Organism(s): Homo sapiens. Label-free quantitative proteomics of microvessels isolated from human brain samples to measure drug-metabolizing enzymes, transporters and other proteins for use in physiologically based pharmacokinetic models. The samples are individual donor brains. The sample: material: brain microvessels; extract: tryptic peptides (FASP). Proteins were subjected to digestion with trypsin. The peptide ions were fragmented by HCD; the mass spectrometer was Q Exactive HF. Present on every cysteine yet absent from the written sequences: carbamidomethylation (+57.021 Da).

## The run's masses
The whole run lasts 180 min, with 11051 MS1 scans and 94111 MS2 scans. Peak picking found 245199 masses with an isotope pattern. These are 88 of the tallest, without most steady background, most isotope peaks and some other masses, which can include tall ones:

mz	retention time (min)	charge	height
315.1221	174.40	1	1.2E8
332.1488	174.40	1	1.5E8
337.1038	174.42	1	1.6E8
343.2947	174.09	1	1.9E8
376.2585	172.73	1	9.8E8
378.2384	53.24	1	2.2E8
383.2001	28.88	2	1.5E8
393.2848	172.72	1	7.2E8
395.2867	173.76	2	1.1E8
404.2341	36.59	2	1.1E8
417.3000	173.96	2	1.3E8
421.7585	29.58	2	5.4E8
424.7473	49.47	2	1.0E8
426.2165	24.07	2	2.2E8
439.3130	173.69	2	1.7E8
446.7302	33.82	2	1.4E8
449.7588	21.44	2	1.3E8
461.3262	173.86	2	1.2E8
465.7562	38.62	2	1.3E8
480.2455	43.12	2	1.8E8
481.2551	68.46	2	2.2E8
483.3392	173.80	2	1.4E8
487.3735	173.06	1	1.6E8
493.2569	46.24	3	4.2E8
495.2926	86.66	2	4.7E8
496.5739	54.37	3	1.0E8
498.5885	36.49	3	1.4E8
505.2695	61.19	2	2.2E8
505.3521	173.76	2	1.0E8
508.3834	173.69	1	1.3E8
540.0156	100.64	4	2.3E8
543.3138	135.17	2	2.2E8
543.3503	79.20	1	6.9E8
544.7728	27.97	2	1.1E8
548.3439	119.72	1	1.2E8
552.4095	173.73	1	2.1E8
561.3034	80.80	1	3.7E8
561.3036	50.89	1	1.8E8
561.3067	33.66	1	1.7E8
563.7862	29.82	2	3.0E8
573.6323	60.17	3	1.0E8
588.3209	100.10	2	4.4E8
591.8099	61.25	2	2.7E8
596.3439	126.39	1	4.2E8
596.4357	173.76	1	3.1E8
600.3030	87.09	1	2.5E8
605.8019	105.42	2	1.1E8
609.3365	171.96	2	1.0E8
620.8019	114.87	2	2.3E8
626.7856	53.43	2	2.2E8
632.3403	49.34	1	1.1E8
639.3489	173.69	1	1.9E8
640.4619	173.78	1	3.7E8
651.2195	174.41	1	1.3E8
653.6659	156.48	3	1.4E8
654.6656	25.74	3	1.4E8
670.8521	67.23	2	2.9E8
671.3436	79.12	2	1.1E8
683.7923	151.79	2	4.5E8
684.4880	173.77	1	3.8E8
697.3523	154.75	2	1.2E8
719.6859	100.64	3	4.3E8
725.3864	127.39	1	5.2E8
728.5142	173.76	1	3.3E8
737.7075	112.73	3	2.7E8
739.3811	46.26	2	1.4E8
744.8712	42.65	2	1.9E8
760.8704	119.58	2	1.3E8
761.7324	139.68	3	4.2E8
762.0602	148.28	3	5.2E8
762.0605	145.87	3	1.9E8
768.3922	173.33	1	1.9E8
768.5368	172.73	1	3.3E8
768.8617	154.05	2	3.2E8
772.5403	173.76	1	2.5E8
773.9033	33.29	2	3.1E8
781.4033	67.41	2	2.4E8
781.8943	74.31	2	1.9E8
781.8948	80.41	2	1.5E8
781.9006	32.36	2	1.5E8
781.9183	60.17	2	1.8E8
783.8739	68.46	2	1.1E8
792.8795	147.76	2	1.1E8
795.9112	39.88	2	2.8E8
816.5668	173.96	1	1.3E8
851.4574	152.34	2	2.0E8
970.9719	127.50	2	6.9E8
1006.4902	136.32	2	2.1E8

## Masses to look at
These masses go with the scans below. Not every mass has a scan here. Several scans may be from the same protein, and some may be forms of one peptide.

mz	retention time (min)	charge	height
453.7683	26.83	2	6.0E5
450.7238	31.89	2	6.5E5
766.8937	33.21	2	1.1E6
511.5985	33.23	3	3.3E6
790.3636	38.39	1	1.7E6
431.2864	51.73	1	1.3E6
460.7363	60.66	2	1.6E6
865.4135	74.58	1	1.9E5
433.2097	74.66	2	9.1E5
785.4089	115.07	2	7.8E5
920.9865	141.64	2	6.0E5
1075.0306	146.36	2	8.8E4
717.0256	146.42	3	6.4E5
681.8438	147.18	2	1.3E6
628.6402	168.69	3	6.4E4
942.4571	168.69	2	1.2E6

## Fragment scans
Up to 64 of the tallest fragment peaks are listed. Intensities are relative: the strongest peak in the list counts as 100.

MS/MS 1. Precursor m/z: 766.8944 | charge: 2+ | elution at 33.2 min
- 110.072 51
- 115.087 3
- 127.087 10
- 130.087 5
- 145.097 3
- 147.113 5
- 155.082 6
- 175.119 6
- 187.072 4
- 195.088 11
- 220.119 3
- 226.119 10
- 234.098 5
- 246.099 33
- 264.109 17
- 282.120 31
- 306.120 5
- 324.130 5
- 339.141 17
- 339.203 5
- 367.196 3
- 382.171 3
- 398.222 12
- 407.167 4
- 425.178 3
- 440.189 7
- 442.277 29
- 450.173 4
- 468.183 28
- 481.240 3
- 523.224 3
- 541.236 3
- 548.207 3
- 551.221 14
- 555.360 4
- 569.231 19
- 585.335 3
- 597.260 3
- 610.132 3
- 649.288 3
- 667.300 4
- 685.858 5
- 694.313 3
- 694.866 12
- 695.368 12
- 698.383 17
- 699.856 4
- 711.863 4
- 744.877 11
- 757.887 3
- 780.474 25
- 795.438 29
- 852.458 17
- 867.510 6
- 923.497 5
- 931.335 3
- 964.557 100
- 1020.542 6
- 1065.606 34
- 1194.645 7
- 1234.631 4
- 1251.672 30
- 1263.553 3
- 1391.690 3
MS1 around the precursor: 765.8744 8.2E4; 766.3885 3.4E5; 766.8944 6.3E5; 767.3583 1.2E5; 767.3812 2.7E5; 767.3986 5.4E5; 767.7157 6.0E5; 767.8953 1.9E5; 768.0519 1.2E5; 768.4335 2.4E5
Matched peaks:
ion	m/z
y10	964.557
immonium H	110.072
y11	1065.606
b3	282.120
y13	1251.672
y4	442.277
b5	468.183
y8	780.474
b6	569.231
b3-H2O	264.109
b4	339.141
b6-H2O	551.221
y14^2+ 13C	695.368
y14^2+	694.866
int(HG)	195.088
int(PGA)	226.119
int(PG-CO)	127.087
y12	1194.645
a5	440.189
int(PG)	155.082
y9	867.510
y1	175.119
int(HGQ[Deamidated])	324.130
int(PGAL)	339.203
y14-H2O^2+	685.858
int(GQ[Deamidated])	187.072
y5	555.360
y13-NH3	1234.631
b5-H2O	450.173
prec-H2O^2+	757.887
a6	541.236
int(HGQ[Deamidated]T)	425.178
Putative peptide: GSHGQ[Deamidated]TPSPGALPLGR (99%)
Protein: Synapsin-1 (SYN1, P17600)

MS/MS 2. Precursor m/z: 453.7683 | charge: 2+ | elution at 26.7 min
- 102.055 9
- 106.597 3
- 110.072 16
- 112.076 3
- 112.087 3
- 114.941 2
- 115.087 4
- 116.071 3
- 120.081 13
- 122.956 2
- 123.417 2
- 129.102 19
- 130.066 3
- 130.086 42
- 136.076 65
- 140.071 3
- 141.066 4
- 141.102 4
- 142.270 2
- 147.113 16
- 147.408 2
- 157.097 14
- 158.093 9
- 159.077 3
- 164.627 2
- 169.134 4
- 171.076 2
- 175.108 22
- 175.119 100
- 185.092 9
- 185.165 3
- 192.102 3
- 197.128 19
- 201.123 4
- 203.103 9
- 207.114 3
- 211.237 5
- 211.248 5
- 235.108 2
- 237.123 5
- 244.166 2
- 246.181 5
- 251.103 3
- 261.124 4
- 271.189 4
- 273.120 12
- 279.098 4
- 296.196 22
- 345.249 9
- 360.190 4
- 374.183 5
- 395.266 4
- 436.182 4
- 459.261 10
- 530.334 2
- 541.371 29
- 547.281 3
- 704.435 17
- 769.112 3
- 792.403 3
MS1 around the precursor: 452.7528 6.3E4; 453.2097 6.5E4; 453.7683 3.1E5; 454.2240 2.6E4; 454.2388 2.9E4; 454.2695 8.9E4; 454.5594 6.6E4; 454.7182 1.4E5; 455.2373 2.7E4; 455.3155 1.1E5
Matched peaks:
ion	m/z
immonium Y	136.076
y1-NH3	130.086
y5	541.371
int(PVV)	296.196
a2	175.108
y1-H2O	129.102
y6	704.435
y1	147.113
int(YPVV)	459.261
b2-H2O	185.092
y3	345.249
b2	203.103
y2	246.181
int(PVVV)	395.266
y5^2+	271.189
int(YPV)	360.190
Putative peptide: TTYPVVVK (98%)
Protein: Synapsin-1 (SYN1, P17600)

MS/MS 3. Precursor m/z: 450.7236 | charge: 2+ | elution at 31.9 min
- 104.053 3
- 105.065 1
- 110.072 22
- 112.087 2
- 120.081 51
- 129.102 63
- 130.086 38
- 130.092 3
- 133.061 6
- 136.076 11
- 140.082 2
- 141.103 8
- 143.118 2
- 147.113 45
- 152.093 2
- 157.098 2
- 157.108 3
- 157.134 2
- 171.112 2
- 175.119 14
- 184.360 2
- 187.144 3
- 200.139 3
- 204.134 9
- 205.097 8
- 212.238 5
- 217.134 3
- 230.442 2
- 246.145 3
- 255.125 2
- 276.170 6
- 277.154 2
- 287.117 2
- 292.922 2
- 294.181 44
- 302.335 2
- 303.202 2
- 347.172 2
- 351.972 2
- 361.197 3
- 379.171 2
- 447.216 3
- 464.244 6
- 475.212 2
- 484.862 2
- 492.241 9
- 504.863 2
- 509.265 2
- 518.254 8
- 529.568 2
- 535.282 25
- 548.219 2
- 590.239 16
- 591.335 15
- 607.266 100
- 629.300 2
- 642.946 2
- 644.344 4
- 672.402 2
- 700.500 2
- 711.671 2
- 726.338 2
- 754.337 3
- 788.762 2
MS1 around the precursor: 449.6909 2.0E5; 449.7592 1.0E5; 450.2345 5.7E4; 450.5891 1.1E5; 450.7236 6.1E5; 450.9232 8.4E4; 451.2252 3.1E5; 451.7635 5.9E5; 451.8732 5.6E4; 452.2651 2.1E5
Matched peaks:
ion	m/z
b5	607.266
y1-H2O	129.102
immonium F	120.081
y1	147.113
y2	294.181
y1-NH3	130.086
b5-NH3	590.239
b4	492.241
int(FG)	205.097
a4	464.244
y2-H2O	276.170
b3	361.197
immonium M	104.053
b6	754.337
immonium R-NH3	112.087
a6	726.338
y2-NH3	277.154
b4-NH3	475.212
Putative peptide: RFGMDFK (85%)
Protein: Interferon-induced, double-stranded RNA-activated protein kinase (EIF2AK2, P19525)

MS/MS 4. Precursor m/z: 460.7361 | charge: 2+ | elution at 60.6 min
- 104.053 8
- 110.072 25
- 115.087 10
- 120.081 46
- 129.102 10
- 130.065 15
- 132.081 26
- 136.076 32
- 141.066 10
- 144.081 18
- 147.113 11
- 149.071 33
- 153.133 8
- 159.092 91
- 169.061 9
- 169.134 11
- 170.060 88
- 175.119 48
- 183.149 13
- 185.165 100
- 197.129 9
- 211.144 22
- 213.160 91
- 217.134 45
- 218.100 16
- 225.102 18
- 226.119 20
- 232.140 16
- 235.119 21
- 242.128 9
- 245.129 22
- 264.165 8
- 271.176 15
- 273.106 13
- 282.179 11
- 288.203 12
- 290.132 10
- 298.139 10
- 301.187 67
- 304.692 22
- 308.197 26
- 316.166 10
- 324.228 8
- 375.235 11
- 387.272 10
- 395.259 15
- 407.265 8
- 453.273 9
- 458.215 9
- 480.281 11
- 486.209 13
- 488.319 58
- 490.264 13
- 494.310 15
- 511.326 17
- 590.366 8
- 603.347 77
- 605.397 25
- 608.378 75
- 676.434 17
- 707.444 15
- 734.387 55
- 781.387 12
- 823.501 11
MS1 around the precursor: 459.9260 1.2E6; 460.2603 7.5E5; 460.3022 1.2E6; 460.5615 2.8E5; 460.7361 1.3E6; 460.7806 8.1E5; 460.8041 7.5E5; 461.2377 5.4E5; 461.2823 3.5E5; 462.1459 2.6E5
Matched peaks:
ion	m/z
immonium W	159.092
y5	603.347
y4	488.319
y6	734.387
y1	175.119
y2-NH3	271.176
y2	288.203
y3	387.272
a2	290.132
immonium M	104.053
Putative peptide: WMDTVIR (99%)
Protein: Dihydrolipoyllysine-residue acetyltransferase component of pyruvate dehydrogenase complex, mitochondrial (DLAT, P10515)

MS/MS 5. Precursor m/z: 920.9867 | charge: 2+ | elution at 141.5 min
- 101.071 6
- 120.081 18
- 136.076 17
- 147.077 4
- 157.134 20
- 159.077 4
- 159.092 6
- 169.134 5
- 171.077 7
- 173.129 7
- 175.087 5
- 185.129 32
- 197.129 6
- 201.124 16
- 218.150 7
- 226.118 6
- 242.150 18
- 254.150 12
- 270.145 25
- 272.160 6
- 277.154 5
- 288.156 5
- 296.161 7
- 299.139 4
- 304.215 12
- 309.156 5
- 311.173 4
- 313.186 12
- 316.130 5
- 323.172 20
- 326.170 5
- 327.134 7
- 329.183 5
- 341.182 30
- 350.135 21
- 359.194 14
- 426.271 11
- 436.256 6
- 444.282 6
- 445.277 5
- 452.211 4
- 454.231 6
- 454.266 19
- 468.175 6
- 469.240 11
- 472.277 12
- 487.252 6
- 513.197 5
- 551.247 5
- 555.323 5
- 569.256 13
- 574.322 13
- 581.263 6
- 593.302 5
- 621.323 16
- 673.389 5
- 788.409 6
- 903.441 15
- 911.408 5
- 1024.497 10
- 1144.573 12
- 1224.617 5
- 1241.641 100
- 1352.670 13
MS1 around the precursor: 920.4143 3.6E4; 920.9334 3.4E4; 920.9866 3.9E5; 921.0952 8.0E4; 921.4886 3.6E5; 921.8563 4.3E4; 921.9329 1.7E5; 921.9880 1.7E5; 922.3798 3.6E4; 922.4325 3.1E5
Matched peaks:
ion	m/z
y12	1241.641
b2	185.129
b4-H2O	341.182
int(LSS-H2O)	270.145
a2	157.134
b5-H2O	454.266
int(LQ)	242.150
y2-NH3	201.124
y12^2+	621.323
y8	903.441
b4	359.194
y13-NH3	1352.670
int(PGALDD)	569.256
y5	574.322
b3-H2O	254.150
b5	472.277
y2	218.150
a5	444.282
b3	272.160
int(QP)	226.118
int(PGALD)	454.231
immonium Q	101.071
y7	788.409
int(LSS)	288.156
y12-NH3	1224.617
y6	673.389
int(SLQ)	329.183
y4	445.277
int(SLQ-H2O)	311.173
Putative peptide: ALSSLQPGALDDVENLAK (99%)
Protein: Chondroadherin (CHAD, O15335)

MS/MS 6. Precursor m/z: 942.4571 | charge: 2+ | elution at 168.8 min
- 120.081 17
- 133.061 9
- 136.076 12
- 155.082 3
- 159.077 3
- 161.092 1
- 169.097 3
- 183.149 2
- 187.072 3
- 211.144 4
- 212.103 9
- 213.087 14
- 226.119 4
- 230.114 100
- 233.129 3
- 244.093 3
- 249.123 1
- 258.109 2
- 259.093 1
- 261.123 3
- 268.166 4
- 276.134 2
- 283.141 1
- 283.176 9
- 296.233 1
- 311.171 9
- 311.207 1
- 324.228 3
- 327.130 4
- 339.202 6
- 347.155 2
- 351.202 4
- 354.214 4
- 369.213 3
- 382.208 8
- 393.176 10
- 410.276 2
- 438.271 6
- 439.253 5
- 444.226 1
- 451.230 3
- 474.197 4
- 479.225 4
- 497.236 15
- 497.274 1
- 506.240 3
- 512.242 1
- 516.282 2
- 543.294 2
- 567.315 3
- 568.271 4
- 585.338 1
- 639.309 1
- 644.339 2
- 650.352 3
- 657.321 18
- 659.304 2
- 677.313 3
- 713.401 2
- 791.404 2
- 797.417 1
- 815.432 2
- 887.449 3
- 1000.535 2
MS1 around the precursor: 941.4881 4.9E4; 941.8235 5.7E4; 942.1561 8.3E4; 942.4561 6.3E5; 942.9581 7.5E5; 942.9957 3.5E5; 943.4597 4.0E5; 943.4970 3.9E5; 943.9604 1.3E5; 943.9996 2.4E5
Matched peaks:
ion	m/z
y2	230.114
immonium F	120.081
y2-NH3	213.087
immonium Y	136.076
y3	393.176
y2-H2O	212.103
y1	133.061
int(PLID)	439.253
int(PL)	211.144
int(PLI)	324.228
int(GT)	159.077
int(PLIDQ)	567.315
b6	677.313
int(DQ)	244.093
int(YP-CO)	233.129
int(YP)	261.123
b8	887.449
b6-H2O	659.304
b9	1000.535
int(PL-CO)	183.149
int(TF)	249.123
int(EE)	259.093
Putative peptide: LGTEEFPLIDQTFYPN (90%)
Protein: Synapsin-1 (SYN1, P17600)

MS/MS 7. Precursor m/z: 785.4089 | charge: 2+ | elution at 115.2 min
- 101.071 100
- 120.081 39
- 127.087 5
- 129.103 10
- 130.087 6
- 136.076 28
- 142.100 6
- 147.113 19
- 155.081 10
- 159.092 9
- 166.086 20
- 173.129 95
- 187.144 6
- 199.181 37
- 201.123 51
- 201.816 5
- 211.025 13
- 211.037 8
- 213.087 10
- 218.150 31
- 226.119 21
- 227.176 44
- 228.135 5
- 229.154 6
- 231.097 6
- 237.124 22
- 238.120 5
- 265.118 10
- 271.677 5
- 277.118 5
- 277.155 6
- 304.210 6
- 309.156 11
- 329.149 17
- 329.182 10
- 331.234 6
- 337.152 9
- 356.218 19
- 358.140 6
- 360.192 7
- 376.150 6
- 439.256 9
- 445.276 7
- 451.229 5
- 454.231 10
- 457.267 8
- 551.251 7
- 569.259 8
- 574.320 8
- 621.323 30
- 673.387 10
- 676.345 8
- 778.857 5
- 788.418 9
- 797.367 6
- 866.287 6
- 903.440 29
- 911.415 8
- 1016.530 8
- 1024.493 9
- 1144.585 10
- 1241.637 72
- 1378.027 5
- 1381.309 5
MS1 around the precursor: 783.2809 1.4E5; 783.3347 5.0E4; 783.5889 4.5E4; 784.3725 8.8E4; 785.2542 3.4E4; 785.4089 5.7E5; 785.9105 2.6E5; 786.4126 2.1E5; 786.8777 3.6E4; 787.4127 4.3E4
Relative to scan 5, the neutral mass is about 271.16 Da lighter. Shared peaks include scan 5's y2, y4, y5, y6, y7, y8, y12 and y12^2+. Moved by the same mass: scan 5's b5 to 201.123 (b2 here).
Matched peaks:
ion	m/z
immonium Q	101.071
a2	173.129
y12	1241.637
b2	201.123
y2	218.150
y12^2+	621.323
y8	903.440
int(QP)	226.119
y1	147.113
y11	1144.585
y6	673.387
b3	329.182
int(PG)	155.081
int(PGALD)	454.231
y1-H2O	129.103
y7	788.418
y9	1016.530
y5	574.320
int(PGALDD)	569.259
y13-H2O^2+	676.345
y4	445.276
y1-NH3	130.087
y3	331.234
int(PG-CO)	127.087
int(NL)	228.135
Putative peptide: SLQPGALDDVENLAK (99%)
Protein: Chondroadherin (CHAD, O15335)

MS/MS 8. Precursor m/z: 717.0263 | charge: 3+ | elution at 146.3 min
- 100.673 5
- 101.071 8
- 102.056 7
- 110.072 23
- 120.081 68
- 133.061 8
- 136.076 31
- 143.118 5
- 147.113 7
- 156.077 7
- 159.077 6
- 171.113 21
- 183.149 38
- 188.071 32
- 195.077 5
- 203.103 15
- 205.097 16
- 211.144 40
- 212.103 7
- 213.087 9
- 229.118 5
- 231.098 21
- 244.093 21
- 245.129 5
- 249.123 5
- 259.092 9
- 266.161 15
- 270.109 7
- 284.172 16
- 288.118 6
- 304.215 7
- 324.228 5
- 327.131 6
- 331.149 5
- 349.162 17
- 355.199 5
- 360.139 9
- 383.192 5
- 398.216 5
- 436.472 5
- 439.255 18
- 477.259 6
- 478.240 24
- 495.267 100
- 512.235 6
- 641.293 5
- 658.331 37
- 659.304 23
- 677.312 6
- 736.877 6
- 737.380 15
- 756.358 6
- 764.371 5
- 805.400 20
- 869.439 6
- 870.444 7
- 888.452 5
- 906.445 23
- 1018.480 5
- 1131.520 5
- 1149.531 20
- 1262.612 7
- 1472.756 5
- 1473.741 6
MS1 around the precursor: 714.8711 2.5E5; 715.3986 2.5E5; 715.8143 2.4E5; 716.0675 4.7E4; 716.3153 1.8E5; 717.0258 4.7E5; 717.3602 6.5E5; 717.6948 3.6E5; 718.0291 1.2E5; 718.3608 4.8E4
Relative to scan 6, the neutral mass is about 265.16 Da heavier. Shared peaks include that scan's b6. Shifted by that mass: scan 6's y1 to 398.216 (y3 here), y2 to 495.267 (y4 here), y3 to 658.331 (y5 here).
Matched peaks:
ion	m/z
y4	495.267
immonium F	120.081
int(PL)	211.144
int(PL-CO)	183.149
y5	658.331
immonium Y	136.076
y4-NH3	478.240
immonium H	110.072
b6-H2O	659.304
y7	906.445
int(TE)	231.098
int(DQ)	244.093
b2	171.113
y6	805.400
y9	1149.531
int(PLID)	439.255
int(PNH)	349.162
y2	284.172
y2-H2O	266.161
int(TE-CO)	203.103
int(TE-H2O)	213.087
int(TEE)	360.139
int(EE)	259.092
immonium Q	101.071
int(PN)	212.103
int(GTE-H2O)	270.109
y10	1262.612
immonium E	102.056
y1	147.113
int(GT)	159.077
b7-H2O	756.358
int(GTE)	288.118
b13-H2O	1473.741
y4-H2O	477.259
y12^2+	736.877
b6	677.312
b5-H2O	512.235
b8-H2O	869.439
int(PLI)	324.228
y17^2+	1018.480
int(ID)	229.118
a2	143.118
int(FP)	245.129
y9-H2O	1131.520
y3	398.216
y12	1472.756
int(TF)	249.123
b4-H2O	383.192
Putative peptide: LGTEEFPLIDQTFYPNHK (99%)
Protein: Synapsin-1 (SYN1, P17600)

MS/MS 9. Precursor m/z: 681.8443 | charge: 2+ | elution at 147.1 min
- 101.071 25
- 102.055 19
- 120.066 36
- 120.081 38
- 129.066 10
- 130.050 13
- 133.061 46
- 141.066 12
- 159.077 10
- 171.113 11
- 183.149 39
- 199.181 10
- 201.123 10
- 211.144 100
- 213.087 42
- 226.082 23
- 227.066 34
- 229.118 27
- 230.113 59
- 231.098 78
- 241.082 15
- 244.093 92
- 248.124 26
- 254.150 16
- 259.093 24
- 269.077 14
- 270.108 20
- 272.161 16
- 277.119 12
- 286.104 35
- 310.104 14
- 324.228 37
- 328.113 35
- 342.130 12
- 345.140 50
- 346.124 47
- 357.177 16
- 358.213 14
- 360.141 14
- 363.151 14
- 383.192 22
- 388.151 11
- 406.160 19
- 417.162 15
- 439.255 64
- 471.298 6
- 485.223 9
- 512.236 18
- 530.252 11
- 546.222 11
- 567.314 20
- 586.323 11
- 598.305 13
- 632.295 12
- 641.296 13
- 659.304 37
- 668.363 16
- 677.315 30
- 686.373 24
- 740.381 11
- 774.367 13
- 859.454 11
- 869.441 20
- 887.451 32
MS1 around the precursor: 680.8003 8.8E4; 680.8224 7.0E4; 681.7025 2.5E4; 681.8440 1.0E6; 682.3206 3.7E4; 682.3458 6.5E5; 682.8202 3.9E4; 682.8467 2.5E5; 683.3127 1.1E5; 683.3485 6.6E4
Relative to scan 8, this peptide measures about 786.38 Da lighter. The peaks in common include that scan's b2 and b6. Moved by the same mass: that scan's y7 to 120.066 (y1 here), y9 to 363.151 (y3 here), y12 to 686.373 (y6 here).
Matched peaks:
ion	m/z
y2-NH3	231.098
int(PLID)	439.255
y2-H2O	230.113
y3-H2O	345.140
y3-NH3	346.124
immonium F	120.081
b6-H2O	659.304
int(PLI)	324.228
y1	120.066
b8	887.451
b6	677.315
y2	248.124
immonium Q	101.071
y6	686.373
b4-H2O	383.192
b8-H2O	869.441
int(PLIDQ)	567.314
y1-H2O	102.055
int(EEF)	406.160
b5-H2O	512.236
y6-H2O	668.363
b3	272.161
b3-H2O	254.150
int(IDQ)	357.177
int(GTEE)	417.162
int(FPL)	358.213
y3	363.151
int(TEE)	360.141
b7	774.367
int(TEE-H2O)	342.130
b2	171.113
int(EEF-H2O)	388.151
a8	859.454
int(FPLI)	471.298
Putative peptide: LGTEEFPLIDQT (99%)
Protein: Synapsin-1 (SYN1, P17600)

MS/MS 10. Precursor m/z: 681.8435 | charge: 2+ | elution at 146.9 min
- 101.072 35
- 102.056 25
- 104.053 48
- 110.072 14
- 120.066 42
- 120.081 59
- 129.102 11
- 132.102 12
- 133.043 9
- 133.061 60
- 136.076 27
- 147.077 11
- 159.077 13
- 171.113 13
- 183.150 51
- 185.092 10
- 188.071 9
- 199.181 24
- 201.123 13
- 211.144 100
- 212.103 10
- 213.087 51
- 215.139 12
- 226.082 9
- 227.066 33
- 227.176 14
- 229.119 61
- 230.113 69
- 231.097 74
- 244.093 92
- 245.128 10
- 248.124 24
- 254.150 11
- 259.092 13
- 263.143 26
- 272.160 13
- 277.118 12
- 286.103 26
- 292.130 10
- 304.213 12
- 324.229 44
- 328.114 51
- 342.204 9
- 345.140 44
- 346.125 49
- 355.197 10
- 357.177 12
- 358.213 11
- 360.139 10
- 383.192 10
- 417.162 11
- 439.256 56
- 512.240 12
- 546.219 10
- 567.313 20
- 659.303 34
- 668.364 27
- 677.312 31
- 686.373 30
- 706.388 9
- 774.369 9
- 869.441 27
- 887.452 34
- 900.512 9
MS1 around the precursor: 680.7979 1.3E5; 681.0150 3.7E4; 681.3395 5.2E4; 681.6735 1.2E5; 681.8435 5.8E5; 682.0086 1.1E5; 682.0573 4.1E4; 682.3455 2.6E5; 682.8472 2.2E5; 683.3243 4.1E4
The same precursor as scan 9 and at about the same time. Recurring here: scan 9's b2, b3, b6, b7, b8, y1, y2 and y6.
Matched peaks:
ion	m/z
y2-NH3	231.097
y2-H2O	230.113
immonium F	120.081
int(PLID)	439.256
y3-NH3	346.125
int(PLI)	324.229
y3-H2O	345.140
y1	120.066
immonium Q	101.072
b8	887.452
b6-H2O	659.303
b6	677.312
y6	686.373
y6-H2O	668.364
b8-H2O	869.441
y1-H2O	102.056
y2	248.124
int(PLIDQ)	567.313
b3	272.160
b2	171.113
int(IDQ)	357.177
b5-H2O	512.240
b3-H2O	254.150
int(GTEE)	417.162
int(FPL)	358.213
int(TEE)	360.139
b4-H2O	383.192
int(LID)	342.204
b7	774.369
Putative peptide: LGTEEFPLIDQT (99%)
Protein: Synapsin-1 (SYN1, P17600)

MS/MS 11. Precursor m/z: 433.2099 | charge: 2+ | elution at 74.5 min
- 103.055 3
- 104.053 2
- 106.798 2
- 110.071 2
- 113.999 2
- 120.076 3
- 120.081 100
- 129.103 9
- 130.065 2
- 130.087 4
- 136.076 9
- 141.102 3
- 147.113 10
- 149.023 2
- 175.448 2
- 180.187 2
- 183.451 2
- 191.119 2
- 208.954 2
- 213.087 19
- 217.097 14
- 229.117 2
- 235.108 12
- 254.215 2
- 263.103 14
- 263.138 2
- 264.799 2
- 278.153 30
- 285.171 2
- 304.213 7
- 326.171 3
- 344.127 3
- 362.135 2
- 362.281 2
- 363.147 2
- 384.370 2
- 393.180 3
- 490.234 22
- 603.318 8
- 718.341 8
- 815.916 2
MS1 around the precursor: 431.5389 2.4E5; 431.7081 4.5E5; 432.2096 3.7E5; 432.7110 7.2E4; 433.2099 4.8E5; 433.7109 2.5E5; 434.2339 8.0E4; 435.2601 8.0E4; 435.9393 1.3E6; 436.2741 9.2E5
Matched peaks:
ion	m/z
immonium F	120.081
y2	278.153
y4	490.234
int(PD)	213.087
b2	263.103
a2	235.108
y1	147.113
y1-H2O	129.103
y5	603.318
y6	718.341
y1-NH3	130.087
int(DLP)	326.171
int(PDM)	344.127
y3	393.180
int(DL)	229.117
immonium M	104.053
Putative peptide: FDLPDMK (99%)
Protein: Interferon-induced, double-stranded RNA-activated protein kinase (EIF2AK2, P19525)

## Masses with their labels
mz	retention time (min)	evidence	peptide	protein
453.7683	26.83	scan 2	TTYPVVVK	SYN1
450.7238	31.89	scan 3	RFGMDFK	EIF2AK2
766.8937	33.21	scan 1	GSHGQ[Deamidated]TPSPGALPLGR	SYN1
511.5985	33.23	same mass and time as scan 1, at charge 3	GSHGQ[Deamidated]TPSPGALPLGR	SYN1
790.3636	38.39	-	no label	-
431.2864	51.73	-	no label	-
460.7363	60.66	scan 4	WMDTVIR	DLAT
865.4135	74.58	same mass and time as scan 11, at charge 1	FDLPDMK	EIF2AK2
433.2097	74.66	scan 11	FDLPDMK	EIF2AK2
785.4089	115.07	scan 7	SLQPGALDDVENLAK	CHAD
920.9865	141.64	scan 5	ALSSLQPGALDDVENLAK	CHAD
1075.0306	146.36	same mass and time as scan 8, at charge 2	LGTEEFPLIDQTFYPNHK	SYN1
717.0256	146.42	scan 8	LGTEEFPLIDQTFYPNHK	SYN1
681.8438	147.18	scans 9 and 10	LGTEEFPLIDQT	SYN1
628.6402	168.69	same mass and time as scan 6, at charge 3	LGTEEFPLIDQTFYPN	SYN1
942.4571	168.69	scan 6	LGTEEFPLIDQTFYPN	SYN1

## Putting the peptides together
- Scans 1, 2, 6, 8, 9 and 10: 5 peptides of Synapsin-1 (SYN1, P17600). These scans cover residues 239-256, 262-269 and 431-446 of its 705 residues.
- Scans 3 and 11: 2 peptides of Interferon-induced, double-stranded RNA-activated protein kinase (EIF2AK2, P19525). These scans cover residues 247-253 and 262-268 of its 551 residues.
- Scans 5 and 7: 2 peptides of Chondroadherin (CHAD, O15335). These scans cover residues 182-199 of its 359 residues.